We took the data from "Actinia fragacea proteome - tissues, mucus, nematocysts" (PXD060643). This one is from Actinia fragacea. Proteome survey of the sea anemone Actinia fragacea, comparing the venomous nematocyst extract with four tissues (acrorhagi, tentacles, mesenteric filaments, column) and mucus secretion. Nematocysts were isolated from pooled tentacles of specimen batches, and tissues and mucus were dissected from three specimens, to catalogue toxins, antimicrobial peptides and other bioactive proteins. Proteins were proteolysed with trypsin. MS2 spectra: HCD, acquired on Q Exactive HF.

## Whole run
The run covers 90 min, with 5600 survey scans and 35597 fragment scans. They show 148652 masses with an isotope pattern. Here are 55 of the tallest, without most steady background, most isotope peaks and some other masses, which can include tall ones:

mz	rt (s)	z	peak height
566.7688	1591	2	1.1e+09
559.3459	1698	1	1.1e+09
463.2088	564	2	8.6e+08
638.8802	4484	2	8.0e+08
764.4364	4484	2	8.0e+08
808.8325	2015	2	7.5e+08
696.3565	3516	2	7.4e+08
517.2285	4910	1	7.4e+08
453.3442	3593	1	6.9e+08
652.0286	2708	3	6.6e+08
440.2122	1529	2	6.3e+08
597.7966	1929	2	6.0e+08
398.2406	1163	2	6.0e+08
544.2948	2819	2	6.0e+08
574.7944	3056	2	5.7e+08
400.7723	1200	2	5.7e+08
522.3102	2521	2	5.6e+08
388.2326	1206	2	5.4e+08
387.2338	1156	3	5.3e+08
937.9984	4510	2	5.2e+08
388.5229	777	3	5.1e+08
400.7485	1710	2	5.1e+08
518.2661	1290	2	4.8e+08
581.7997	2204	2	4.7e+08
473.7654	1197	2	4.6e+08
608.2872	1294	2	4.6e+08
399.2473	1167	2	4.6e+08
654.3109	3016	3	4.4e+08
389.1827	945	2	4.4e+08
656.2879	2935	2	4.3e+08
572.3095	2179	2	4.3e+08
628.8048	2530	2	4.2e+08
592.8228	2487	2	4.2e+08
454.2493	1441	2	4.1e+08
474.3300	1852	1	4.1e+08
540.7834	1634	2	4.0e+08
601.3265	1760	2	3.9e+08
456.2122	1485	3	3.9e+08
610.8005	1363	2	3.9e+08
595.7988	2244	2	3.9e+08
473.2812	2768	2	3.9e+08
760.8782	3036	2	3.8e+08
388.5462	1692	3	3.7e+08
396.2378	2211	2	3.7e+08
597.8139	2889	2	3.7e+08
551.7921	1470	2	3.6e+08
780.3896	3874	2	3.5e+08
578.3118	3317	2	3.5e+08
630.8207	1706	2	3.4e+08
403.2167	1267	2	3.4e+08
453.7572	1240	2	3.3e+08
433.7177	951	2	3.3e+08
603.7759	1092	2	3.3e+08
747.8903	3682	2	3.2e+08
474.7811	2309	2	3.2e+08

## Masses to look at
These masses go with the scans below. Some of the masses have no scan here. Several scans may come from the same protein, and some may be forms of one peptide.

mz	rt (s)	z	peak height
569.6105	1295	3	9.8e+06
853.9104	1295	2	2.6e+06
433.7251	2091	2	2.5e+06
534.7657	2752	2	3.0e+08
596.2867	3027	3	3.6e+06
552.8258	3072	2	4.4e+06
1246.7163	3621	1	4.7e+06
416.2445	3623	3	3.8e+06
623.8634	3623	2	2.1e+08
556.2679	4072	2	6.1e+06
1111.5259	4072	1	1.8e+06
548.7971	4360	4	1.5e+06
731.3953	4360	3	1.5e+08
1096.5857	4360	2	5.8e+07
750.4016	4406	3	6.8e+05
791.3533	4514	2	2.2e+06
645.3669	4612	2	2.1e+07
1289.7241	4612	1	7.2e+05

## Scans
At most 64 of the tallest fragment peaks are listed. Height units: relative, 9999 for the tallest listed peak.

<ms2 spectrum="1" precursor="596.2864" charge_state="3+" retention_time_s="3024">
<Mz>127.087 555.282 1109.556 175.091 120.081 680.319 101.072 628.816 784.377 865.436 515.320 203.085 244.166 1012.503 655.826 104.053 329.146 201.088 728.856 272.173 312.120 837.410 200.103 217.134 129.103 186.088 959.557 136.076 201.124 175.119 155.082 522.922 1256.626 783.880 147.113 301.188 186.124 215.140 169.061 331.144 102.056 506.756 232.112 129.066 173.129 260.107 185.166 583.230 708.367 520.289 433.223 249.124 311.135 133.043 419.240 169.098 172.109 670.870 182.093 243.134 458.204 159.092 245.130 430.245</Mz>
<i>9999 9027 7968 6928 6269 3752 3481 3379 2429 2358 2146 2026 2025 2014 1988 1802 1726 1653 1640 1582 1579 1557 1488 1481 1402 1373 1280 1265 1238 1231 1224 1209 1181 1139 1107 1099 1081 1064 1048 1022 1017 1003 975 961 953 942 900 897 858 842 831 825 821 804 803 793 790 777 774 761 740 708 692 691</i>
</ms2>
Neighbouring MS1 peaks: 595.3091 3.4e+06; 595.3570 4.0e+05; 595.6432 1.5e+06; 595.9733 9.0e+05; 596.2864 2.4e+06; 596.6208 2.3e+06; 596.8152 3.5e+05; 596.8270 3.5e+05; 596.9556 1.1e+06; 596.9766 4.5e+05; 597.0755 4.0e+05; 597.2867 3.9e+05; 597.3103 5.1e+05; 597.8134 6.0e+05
Peptide: AMQAEFPFK[Carbamidomethyl]C[Carbamidomethyl]TFPR [90%]
From: ZP domain-containing protein-like (LOC116286477, A0A6P8H8V9, Actinia tenebrosa)
Matched peaks: imm. Q = 101.072; imm. E = 102.056; imm. M = 104.053; imm. F = 120.081; imm. C(cam) = 133.043; int. QA-CO = 172.109; a2 = 175.091; y1 = 175.119; int. QA = 200.103; int. AE = 201.088; b2 = 203.085; int. FP-CO = 217.134; int. MQ-CO = 232.112; int. FP = 245.130; int. TF = 249.124; int. MQ = 260.107; y2 = 272.173; int. QAE-H2O = 311.135; int. QAE = 329.146; b3 = 331.144; y3 = 419.240; int. PFK[Carbamidomethyl] = 430.245; y6^2 = 433.223; y7^2 = 506.756; y4 = 520.289; y8^2 = 555.282; y9^2 = 628.816; y5 = 680.319; y11^2 = 728.856; y12-H2O^2 = 783.880; y12-NH3^2 = 784.377; y6 = 865.436; y7 = 1012.503; y8 = 1109.556; y9 = 1256.626

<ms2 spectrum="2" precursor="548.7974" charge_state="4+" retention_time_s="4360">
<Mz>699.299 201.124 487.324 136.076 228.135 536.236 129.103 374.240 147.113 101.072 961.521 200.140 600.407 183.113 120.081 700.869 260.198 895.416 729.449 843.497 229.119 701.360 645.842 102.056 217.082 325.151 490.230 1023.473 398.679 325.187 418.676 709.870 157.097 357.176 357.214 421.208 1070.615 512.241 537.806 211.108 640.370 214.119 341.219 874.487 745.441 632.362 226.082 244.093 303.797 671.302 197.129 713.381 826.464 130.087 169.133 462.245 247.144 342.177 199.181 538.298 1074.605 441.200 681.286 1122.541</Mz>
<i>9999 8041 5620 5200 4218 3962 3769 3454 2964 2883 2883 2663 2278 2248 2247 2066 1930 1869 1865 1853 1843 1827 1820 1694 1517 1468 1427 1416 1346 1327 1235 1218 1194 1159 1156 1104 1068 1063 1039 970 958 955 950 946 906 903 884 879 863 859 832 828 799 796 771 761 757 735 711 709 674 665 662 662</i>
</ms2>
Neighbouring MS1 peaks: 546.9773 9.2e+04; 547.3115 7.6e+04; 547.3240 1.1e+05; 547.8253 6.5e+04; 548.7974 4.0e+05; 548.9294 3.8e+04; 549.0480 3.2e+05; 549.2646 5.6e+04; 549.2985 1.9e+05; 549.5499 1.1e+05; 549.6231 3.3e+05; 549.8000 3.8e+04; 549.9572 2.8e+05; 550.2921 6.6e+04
Peptide: KYEDYPVQVNLNELLNIK [99%]
From: ZP domain-containing protein-like (LOC116286477, A0A6P8H8V9, Actinia tenebrosa)
Matched peaks: imm. Q = 101.072; imm. E = 102.056; y1-H2O = 129.103; y1-NH3 = 130.087; imm. Y = 136.076; y1 = 147.113; int. PV-CO = 169.133; int. PV = 197.129; int. VQ-CO = 200.140; b3^2 = 211.108; int. VN = 214.119; int. NE-H2O = 226.082; int. VQ = 228.135; int. NE = 244.093; y2 = 260.198; int. PVQ = 325.187; int. LLN = 341.219; int. QVN = 342.177; int. LNE = 357.176; y3-NH3 = 357.214; y3 = 374.240; b6^2 = 398.679; b3 = 421.208; y4 = 487.324; b8^2 = 512.241; b4 = 536.236; int. PVQVN = 538.298; y5 = 600.407; y11-H2O^2 = 640.370; a5 = 671.302; b5-H2O = 681.286; b5 = 699.299; y6 = 729.449; y7-NH3 = 826.464; y7 = 843.497; b7 = 895.416; b8 = 1023.473; y9 = 1070.615; b9 = 1122.541

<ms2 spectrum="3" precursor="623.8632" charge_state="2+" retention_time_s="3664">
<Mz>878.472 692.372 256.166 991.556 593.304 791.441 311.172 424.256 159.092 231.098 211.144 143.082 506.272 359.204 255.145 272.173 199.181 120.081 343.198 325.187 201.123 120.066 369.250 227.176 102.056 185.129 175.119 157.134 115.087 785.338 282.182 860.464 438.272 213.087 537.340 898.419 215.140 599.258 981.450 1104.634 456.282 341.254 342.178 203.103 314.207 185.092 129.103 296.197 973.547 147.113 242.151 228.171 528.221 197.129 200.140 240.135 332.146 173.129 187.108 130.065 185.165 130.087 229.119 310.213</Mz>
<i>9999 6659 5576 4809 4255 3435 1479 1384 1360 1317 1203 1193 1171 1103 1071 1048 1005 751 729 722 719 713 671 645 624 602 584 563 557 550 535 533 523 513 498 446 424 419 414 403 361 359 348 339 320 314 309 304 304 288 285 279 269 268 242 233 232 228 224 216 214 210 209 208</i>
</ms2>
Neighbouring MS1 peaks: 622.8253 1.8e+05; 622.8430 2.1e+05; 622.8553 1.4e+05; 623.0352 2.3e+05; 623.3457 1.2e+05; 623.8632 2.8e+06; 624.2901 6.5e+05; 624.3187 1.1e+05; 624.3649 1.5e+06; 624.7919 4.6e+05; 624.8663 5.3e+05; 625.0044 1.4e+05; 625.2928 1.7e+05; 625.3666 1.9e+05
Peptide: AAILSVVSFSPR [99%]
From: ZP domain-containing protein-like (LOC116286477, A0A6P8H8V9, Actinia tenebrosa)
Matched peaks: a2 = 115.087; imm. F = 120.081; b2 = 143.082; int. AI-CO = 157.134; int. LS-CO = 173.129; y1 = 175.119; int. SP = 185.092; int. AI = 185.129; int. SV = 187.108; int. IL-CO = 199.181; int. LS = 201.123; int. IL = 227.176; a3 = 228.171; y2-NH3 = 255.145; b3 = 256.166; y2 = 272.173; int. ILS-H2O = 296.197; int. ILS = 314.207; a4 = 341.254; y3-NH3 = 342.178; y3 = 359.204; b4 = 369.250; b5-H2O = 438.272; b5 = 456.282; y4 = 506.272; b6-H2O = 537.340; y5 = 593.304; y6 = 692.372; y7 = 791.441; y8-H2O = 860.464; y8 = 878.472; y9-H2O = 973.547; y9 = 991.556; y10 = 1104.634

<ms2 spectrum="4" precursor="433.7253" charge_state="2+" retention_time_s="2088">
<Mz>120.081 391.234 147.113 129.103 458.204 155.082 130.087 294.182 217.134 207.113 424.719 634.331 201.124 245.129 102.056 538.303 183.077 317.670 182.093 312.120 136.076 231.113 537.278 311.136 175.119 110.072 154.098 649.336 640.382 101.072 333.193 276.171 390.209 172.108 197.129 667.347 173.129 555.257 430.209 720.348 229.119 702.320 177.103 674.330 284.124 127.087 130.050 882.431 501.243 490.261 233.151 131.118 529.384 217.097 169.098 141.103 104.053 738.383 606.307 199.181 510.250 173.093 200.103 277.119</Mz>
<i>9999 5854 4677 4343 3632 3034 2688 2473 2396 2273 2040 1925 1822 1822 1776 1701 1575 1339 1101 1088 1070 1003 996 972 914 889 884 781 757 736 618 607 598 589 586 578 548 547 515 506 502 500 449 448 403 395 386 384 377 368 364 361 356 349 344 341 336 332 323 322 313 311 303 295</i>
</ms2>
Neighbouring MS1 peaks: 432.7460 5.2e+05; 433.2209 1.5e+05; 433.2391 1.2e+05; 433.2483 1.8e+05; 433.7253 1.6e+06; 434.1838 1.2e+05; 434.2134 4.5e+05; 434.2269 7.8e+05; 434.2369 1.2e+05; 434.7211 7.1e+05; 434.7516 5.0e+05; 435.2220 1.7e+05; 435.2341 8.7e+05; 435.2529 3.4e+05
Peptide: QAEFPFK [99%]
From: ZP domain-containing protein-like (LOC116286477, A0A6P8H8V9, Actinia tenebrosa)
Matched peaks: a1 = 101.072; imm. E = 102.056; imm. F = 120.081; y1-H2O = 129.103; y1-NH3 = 130.087; y1 = 147.113; a2 = 172.108; b2-H2O = 182.093; b2-NH3 = 183.077; b2 = 200.103; int. FP-CO = 217.134; int. FP = 245.129; y2-H2O = 276.171; int. EF = 277.119; y2 = 294.182; b3-H2O = 311.136; b3-NH3 = 312.120; y3 = 391.234; precursor-H2O^2 = 424.719; b4-H2O = 458.204; y4 = 538.303; b5-H2O = 555.257; y5-H2O = 649.336; y5 = 667.347; b6-H2O = 702.320; y6 = 738.383

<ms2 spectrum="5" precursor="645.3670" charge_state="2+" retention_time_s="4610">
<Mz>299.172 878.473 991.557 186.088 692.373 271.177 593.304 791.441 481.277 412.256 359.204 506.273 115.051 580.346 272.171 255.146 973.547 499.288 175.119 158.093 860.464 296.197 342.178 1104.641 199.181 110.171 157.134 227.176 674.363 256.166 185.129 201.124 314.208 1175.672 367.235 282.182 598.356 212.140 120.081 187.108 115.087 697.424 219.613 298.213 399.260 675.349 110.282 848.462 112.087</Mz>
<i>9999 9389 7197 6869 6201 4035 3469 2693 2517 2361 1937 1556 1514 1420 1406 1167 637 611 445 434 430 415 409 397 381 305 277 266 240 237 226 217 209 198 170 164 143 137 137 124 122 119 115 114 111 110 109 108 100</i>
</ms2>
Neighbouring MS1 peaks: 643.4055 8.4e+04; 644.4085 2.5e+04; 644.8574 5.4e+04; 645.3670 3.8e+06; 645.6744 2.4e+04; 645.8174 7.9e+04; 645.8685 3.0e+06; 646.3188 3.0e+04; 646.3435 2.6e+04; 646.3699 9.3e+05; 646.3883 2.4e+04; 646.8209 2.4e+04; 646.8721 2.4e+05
Against scan 3, the neutral mass is about 43.01 Da heavier. The peaks in common include that scan's y3, y4, y5, y6, y7, y8, y9 and y10. Shifted by that mass: scan 3's b2 to 186.088, b3 to 299.172, b4 to 412.256, b5 to 499.288.
Peptide: [Carbamyl]-AAILSVVSFSPR [90%]
From: ZP domain-containing protein-like (LOC116286477, A0A6P8H8V9, Actinia tenebrosa)
Matched peaks: imm. R-NH3 = 112.087; b1 = 115.051; imm. F = 120.081; int. AI-CO = 157.134; a2 = 158.093; y1 = 175.119; int. AI = 185.129; b2 = 186.088; int. SV = 187.108; int. IL-CO = 199.181; int. LS = 201.124; int. IL = 227.176; y2-NH3 = 255.146; a3 = 271.177; y2 = 272.171; int. ILS-H2O = 296.197; int. AIL = 298.213; b3 = 299.172; int. ILS = 314.208; y3-NH3 = 342.178; y3 = 359.204; int. LSVV = 399.260; b4 = 412.256; b5-H2O = 481.277; b5 = 499.288; y4 = 506.273; b6-H2O = 580.346; y5 = 593.304; b6 = 598.356; y6-H2O = 674.363; y6-NH3 = 675.349; y6 = 692.373; b7 = 697.424; y7 = 791.441; y8-H2O = 860.464; y8 = 878.473; y9-H2O = 973.547; y9 = 991.557; y10 = 1104.641; y11 = 1175.672

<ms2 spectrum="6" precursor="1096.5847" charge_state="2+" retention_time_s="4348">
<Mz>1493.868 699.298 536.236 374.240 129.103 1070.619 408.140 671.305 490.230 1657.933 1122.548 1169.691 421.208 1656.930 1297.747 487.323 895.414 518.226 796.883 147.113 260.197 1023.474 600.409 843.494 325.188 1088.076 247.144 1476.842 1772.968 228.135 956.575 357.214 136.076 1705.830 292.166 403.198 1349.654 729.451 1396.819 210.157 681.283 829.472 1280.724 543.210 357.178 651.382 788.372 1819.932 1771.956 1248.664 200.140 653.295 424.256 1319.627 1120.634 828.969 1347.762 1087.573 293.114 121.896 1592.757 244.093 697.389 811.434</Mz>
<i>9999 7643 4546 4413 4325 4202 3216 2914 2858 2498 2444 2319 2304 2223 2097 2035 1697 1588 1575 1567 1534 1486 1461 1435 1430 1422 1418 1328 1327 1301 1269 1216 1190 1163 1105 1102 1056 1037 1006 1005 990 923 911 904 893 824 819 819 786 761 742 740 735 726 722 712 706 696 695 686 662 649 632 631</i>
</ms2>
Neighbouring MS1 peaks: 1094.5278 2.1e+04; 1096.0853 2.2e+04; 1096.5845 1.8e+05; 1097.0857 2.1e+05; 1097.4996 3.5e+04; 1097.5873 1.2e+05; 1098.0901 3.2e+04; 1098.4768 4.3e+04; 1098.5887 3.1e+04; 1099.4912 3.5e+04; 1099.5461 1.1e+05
Same neutral mass as scan 2, in a different charge state and at about the same time. Shared peaks include scan 2's y1, y2, y3, y4, y5, y6, y7 and y9.
Peptide: KYEDYPVQVNLNELLNIK [99%]
From: ZP domain-containing protein-like (LOC116286477, A0A6P8H8V9, Actinia tenebrosa)
Matched peaks: y1-H2O = 129.103; imm. Y = 136.076; y1 = 147.113; int. VQ-CO = 200.140; int. VQ = 228.135; int. NE = 244.093; y2 = 260.197; b2 = 292.166; int. YE = 293.114; int. PVQ = 325.188; int. LNE = 357.178; y3-NH3 = 357.214; y3 = 374.240; b3-H2O = 403.198; int. YED = 408.140; b3 = 421.208; int. PVQV = 424.256; y4 = 487.323; b4-H2O = 518.226; b4 = 536.236; y5 = 600.409; int. PVQVNL = 651.382; a5 = 671.305; b5-H2O = 681.283; b5 = 699.298; y6 = 729.451; b13-NH3^2 = 788.372; b13^2 = 796.883; y14^2 = 828.969; y14^2 isotope = 829.472; y7 = 843.494; b7 = 895.414; y8 = 956.575; b8 = 1023.474; y9 = 1070.619; precursor-H2O^2 = 1087.573; precursor-NH3^2 = 1088.076; b9 = 1122.548; y10 = 1169.691; y11-NH3 = 1280.724; y11 = 1297.747; y12 = 1396.819; y13-NH3 = 1476.842; y13 = 1493.868; b13 = 1592.757; y14 = 1656.930; y14 isotope = 1657.933; b14 = 1705.830; y15 = 1771.956; y15 isotope = 1772.968

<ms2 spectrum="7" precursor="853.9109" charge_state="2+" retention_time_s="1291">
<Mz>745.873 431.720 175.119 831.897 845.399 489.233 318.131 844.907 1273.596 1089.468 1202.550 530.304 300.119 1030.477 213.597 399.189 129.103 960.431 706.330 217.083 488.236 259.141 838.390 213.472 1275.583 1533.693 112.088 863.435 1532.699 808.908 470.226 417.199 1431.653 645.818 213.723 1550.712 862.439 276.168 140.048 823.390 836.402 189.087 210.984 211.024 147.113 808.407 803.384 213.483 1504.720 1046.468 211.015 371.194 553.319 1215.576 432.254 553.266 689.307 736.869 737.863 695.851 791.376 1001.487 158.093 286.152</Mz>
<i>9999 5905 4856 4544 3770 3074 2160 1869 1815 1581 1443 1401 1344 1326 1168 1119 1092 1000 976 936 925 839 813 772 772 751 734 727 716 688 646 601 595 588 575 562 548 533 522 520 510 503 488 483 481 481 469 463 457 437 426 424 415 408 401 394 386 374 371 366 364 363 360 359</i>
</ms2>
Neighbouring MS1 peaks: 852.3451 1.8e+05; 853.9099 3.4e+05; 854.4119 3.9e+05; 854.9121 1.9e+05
Peptide: TDTVALEDRNC[Carbamidomethyl]GVTR [99%]
From: ZP domain-containing protein-like (LOC116286477, A0A6P8H8V9, Actinia tenebrosa)
Matched peaks: imm. R-NH3 = 112.088; y1-NH3 = 158.093; y1 = 175.119; a2 = 189.087; b2 = 217.083; y2-NH3 = 259.141; y2 = 276.168; b3-H2O = 300.119; b3 = 318.131; b4-H2O = 399.189; b4 = 417.199; y7^2 = 431.720; y4 = 432.254; b5-H2O = 470.226; b5 = 488.236; y8^2 = 489.233; y11^2 = 645.818; y6-NH3 = 689.307; y6 = 706.330; y13-H2O^2 = 736.869; y13^2 = 745.873; y14^2 = 803.384; precursor-H2O^2 = 844.907; b8 = 845.399; y7 = 862.439; y8-NH3 = 960.431; b9 = 1001.487; y9-NH3 = 1089.468; y10-NH3 = 1202.550; y11-NH3 = 1273.596; b11 = 1275.583; b13 = 1431.653; b14 = 1532.699; b14 isotope = 1533.693

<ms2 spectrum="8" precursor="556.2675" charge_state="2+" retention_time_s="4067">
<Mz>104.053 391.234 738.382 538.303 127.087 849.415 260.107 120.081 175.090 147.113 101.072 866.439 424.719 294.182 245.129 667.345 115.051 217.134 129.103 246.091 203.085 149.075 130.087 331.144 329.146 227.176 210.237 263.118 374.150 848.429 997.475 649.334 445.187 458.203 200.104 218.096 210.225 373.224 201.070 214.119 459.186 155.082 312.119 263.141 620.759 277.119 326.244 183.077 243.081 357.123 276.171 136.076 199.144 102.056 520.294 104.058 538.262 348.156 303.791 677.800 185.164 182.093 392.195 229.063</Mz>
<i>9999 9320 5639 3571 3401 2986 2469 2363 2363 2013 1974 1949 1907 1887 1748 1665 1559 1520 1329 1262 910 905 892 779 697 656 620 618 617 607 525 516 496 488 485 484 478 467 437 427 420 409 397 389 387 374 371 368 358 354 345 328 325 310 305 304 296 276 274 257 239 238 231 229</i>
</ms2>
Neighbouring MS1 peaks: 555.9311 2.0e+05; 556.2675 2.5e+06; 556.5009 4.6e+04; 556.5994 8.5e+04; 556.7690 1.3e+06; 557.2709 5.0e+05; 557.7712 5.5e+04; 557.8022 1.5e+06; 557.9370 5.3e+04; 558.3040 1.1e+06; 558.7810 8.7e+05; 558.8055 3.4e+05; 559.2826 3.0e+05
Relative to scan 4, this peptide measures about 245.08 Da heavier. The peaks in common include that scan's y1, y2, y3, y4, y5 and y6. Shifted by that mass: scan 4's b2 to 445.187 (b4 here).
Peptide: [Carbamyl]-AMQAEFPFK [85%]; or something else [15%]
From: ZP domain-containing protein-like (LOC116286477, A0A6P8H8V9, Actinia tenebrosa)
Matched peaks: imm. Q = 101.072; imm. E = 102.056; imm. M = 104.053; b1 = 115.051; imm. F = 120.081; y1-H2O = 129.103; y1-NH3 = 130.087; y1 = 147.113; int. QA = 200.104; int. FP-CO = 217.134; a2 = 218.096; int. FP = 245.129; b2 = 246.091; int. MQ = 260.107; y2-H2O = 276.171; int. EF = 277.119; y2 = 294.182; int. QAE = 329.146; int. MQA = 331.144; int. AEF = 348.156; b3-NH3 = 357.123; y3-H2O = 373.224; b3 = 374.150; y3 = 391.234; int. FPF = 392.195; y7-H2O^2 = 424.719; b4 = 445.187; y4-H2O = 520.294; y4 = 538.303; y5-H2O = 649.334; y5 = 667.345; y6 = 738.382; y7-H2O = 848.429; y7-NH3 = 849.415; y7 = 866.439; y8 = 997.475

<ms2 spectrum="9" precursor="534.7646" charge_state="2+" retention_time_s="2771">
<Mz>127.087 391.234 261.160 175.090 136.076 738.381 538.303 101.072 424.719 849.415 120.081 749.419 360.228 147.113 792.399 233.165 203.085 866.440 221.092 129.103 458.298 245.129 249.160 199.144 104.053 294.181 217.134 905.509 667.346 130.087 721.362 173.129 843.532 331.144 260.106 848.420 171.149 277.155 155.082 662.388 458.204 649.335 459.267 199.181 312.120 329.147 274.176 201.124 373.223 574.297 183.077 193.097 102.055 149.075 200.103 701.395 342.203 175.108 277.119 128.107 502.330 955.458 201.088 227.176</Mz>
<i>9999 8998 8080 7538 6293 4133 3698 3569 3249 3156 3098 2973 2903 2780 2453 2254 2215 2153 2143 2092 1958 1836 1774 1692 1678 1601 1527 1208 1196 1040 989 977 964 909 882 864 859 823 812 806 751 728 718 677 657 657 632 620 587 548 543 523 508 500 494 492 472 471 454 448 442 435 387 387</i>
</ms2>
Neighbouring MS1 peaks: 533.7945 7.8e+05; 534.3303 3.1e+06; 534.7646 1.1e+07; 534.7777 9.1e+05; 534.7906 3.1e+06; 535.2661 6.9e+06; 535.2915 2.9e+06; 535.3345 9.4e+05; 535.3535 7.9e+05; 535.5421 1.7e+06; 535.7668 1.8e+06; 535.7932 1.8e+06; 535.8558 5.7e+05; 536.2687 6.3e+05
Against scan 8, this peptide measures about 43.01 Da lighter. The peaks in common include scan 8's y1, y2, y3, y4, y5, y6 and y7. Shifted by that mass: that scan's b2 to 203.085, b3 to 331.144.
Peptide: AMQAEFPFK [99%]
From: ZP domain-containing protein-like (LOC116286477, A0A6P8H8V9, Actinia tenebrosa)
Matched peaks: imm. Q = 101.072; imm. E = 102.055; imm. M = 104.053; imm. F = 120.081; y1-H2O = 129.103; y1-NH3 = 130.087; y1 = 147.113; a2 = 175.090; int. AE-H2O = 183.077; int. QA = 200.103; int. AE = 201.088; b2 = 203.085; int. FP-CO = 217.134; int. FP = 245.129; int. MQ = 260.106; int. EF = 277.119; y2-NH3 = 277.155; y2 = 294.181; int. QAE = 329.147; b3 = 331.144; y3-H2O = 373.223; y3 = 391.234; y7-H2O^2 = 424.719; y4 = 538.303; y5-H2O = 649.335; y5 = 667.346; y6-NH3 = 721.362; y6 = 738.381; y7-NH3 = 849.415; y7 = 866.440

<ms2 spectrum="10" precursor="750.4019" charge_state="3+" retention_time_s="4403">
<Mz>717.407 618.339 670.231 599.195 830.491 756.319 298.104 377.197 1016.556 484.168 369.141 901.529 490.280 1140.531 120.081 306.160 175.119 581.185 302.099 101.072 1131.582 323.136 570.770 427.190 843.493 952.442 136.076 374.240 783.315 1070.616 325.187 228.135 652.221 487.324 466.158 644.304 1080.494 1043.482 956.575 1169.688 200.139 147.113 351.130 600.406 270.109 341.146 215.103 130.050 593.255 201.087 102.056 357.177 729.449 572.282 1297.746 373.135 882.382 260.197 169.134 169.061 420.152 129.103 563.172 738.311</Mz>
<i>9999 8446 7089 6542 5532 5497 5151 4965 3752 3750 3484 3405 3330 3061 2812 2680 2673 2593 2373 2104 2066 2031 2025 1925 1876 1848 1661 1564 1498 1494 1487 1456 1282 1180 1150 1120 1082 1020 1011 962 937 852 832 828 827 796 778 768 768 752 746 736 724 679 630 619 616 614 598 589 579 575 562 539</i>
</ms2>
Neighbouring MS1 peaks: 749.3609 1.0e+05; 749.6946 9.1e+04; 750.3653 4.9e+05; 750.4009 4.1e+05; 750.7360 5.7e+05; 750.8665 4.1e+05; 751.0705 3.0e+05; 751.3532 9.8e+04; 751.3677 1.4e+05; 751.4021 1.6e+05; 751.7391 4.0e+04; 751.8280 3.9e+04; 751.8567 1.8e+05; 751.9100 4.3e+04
Against scan 2, this peptide measures about 57.02 Da heavier. The peaks in common include scan 2's y1, y2, y3, y4, y5, y6, y7 and y9. Moved by the same mass, divided by the ion's charge: that scan's b4 to 593.255, b5 to 756.319, b6^2 to 427.190, b7 to 952.442, b8 to 1080.494.
Peptide: K[Carbamidomethyl]YEDYPVQVNLNELLNIK [60%]; or KYE[Carbamidomethyl]DYPVQVNLNELLNIK [10%]; or something else [30%]
From: ZP domain-containing protein-like (LOC116286477, A0A6P8H8V9, Actinia tenebrosa), if the peptide is right
Matched peaks, taking the likeliest candidate: imm. Q = 101.072; imm. E = 102.056; y1-H2O = 129.103; imm. Y = 136.076; y1 = 147.113; y2 = 260.197; y3 = 374.240; b6^2 = 427.190; y4 = 487.324; b4 = 593.255; y5 = 600.406; y6 = 729.449; b5-H2O = 738.311; b5 = 756.319; y7 = 843.493; b7 = 952.442; y8 = 956.575; y9 = 1070.616; b8 = 1080.494; y10 = 1169.688; y11 = 1297.746

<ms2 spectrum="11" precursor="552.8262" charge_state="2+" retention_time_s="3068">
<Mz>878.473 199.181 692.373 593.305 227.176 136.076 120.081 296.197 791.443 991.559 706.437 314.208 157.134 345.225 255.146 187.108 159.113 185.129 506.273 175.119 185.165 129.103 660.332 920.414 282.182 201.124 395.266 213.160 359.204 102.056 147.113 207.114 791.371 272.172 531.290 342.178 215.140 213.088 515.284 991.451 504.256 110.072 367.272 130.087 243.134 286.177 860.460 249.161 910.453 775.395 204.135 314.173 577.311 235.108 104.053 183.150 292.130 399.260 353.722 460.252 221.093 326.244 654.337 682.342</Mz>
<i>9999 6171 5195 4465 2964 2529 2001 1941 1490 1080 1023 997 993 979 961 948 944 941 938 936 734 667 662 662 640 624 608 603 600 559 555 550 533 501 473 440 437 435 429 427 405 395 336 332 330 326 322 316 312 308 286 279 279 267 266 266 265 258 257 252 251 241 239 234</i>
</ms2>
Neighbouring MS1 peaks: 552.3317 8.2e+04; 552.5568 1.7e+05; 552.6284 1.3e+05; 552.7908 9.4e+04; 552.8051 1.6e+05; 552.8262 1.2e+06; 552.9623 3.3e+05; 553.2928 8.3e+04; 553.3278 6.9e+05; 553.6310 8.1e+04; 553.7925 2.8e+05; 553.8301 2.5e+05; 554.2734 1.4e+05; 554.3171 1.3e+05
Against scan 3, this peptide measures about 142.07 Da lighter. Shared peaks include scan 3's y2, y3, y4, y5, y6, y7, y8 and y9. Shifted by that mass: scan 3's b4 to 227.176 (b2 here), b5 to 314.208 (b3 here).
Peptide: ILSVVSFSPR [99%]
From: ZP domain-containing protein-like (LOC116286477, A0A6P8H8V9, Actinia tenebrosa)
Matched peaks: imm. F = 120.081; int. SV-CO = 159.113; y1 = 175.119; int. SV = 187.108; a2 = 199.181; int. LS = 201.124; int. SF-CO = 207.114; b2 = 227.176; int. SF = 235.108; y2-NH3 = 255.146; y2 = 272.172; int. SVV = 286.177; b3-H2O = 296.197; b3 = 314.208; y3-NH3 = 342.178; y3 = 359.204; b4-H2O = 395.266; int. LSVV = 399.260; y4 = 506.273; y5 = 593.305; y6 = 692.373; y7 = 791.443; y8-H2O = 860.460; y8 = 878.473; y9 = 991.559

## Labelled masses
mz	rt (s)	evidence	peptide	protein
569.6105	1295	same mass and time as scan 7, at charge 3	TDTVALEDRNC[Carbamidomethyl]GVTR	ZP domain-containing protein-like (A0A6P8H8V9)
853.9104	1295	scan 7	TDTVALEDRNC[Carbamidomethyl]GVTR	ZP domain-containing protein-like (A0A6P8H8V9)
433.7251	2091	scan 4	QAEFPFK	ZP domain-containing protein-like (A0A6P8H8V9)
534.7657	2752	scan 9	AMQAEFPFK	ZP domain-containing protein-like (A0A6P8H8V9)
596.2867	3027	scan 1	AMQAEFPFK[Carbamidomethyl]C[Carbamidomethyl]TFPR	ZP domain-containing protein-like (A0A6P8H8V9)
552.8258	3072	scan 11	ILSVVSFSPR	ZP domain-containing protein-like (A0A6P8H8V9)
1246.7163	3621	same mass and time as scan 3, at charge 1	AAILSVVSFSPR	ZP domain-containing protein-like (A0A6P8H8V9)
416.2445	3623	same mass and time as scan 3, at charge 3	AAILSVVSFSPR	ZP domain-containing protein-like (A0A6P8H8V9)
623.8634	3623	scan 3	AAILSVVSFSPR	ZP domain-containing protein-like (A0A6P8H8V9)
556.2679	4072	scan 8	[Carbamyl]-AMQAEFPFK	ZP domain-containing protein-like (A0A6P8H8V9)
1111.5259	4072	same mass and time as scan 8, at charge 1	[Carbamyl]-AMQAEFPFK	ZP domain-containing protein-like (A0A6P8H8V9)
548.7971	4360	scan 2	KYEDYPVQVNLNELLNIK	ZP domain-containing protein-like (A0A6P8H8V9)
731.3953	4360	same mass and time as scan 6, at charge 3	KYEDYPVQVNLNELLNIK	ZP domain-containing protein-like (A0A6P8H8V9)
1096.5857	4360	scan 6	KYEDYPVQVNLNELLNIK	ZP domain-containing protein-like (A0A6P8H8V9)
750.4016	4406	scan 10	K[Carbamidomethyl]YEDYPVQVNLNELLNIK (uncertain)	ZP domain-containing protein-like (A0A6P8H8V9), if the peptide is right
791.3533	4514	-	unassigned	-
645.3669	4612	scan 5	[Carbamyl]-AAILSVVSFSPR	ZP domain-containing protein-like (A0A6P8H8V9)
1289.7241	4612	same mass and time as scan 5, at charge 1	[Carbamyl]-AAILSVVSFSPR	ZP domain-containing protein-like (A0A6P8H8V9)

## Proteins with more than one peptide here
- Scans 1, 2, 3, 4, 5, 6, 7, 8, 9 and 11: 7 peptides of ZP domain-containing protein-like (LOC116286477, A0A6P8H8V9, Actinia tenebrosa). These scans cover residues 72-86, 134-159 and 188-205 of its 392 residues. Scan 10 may belong here too.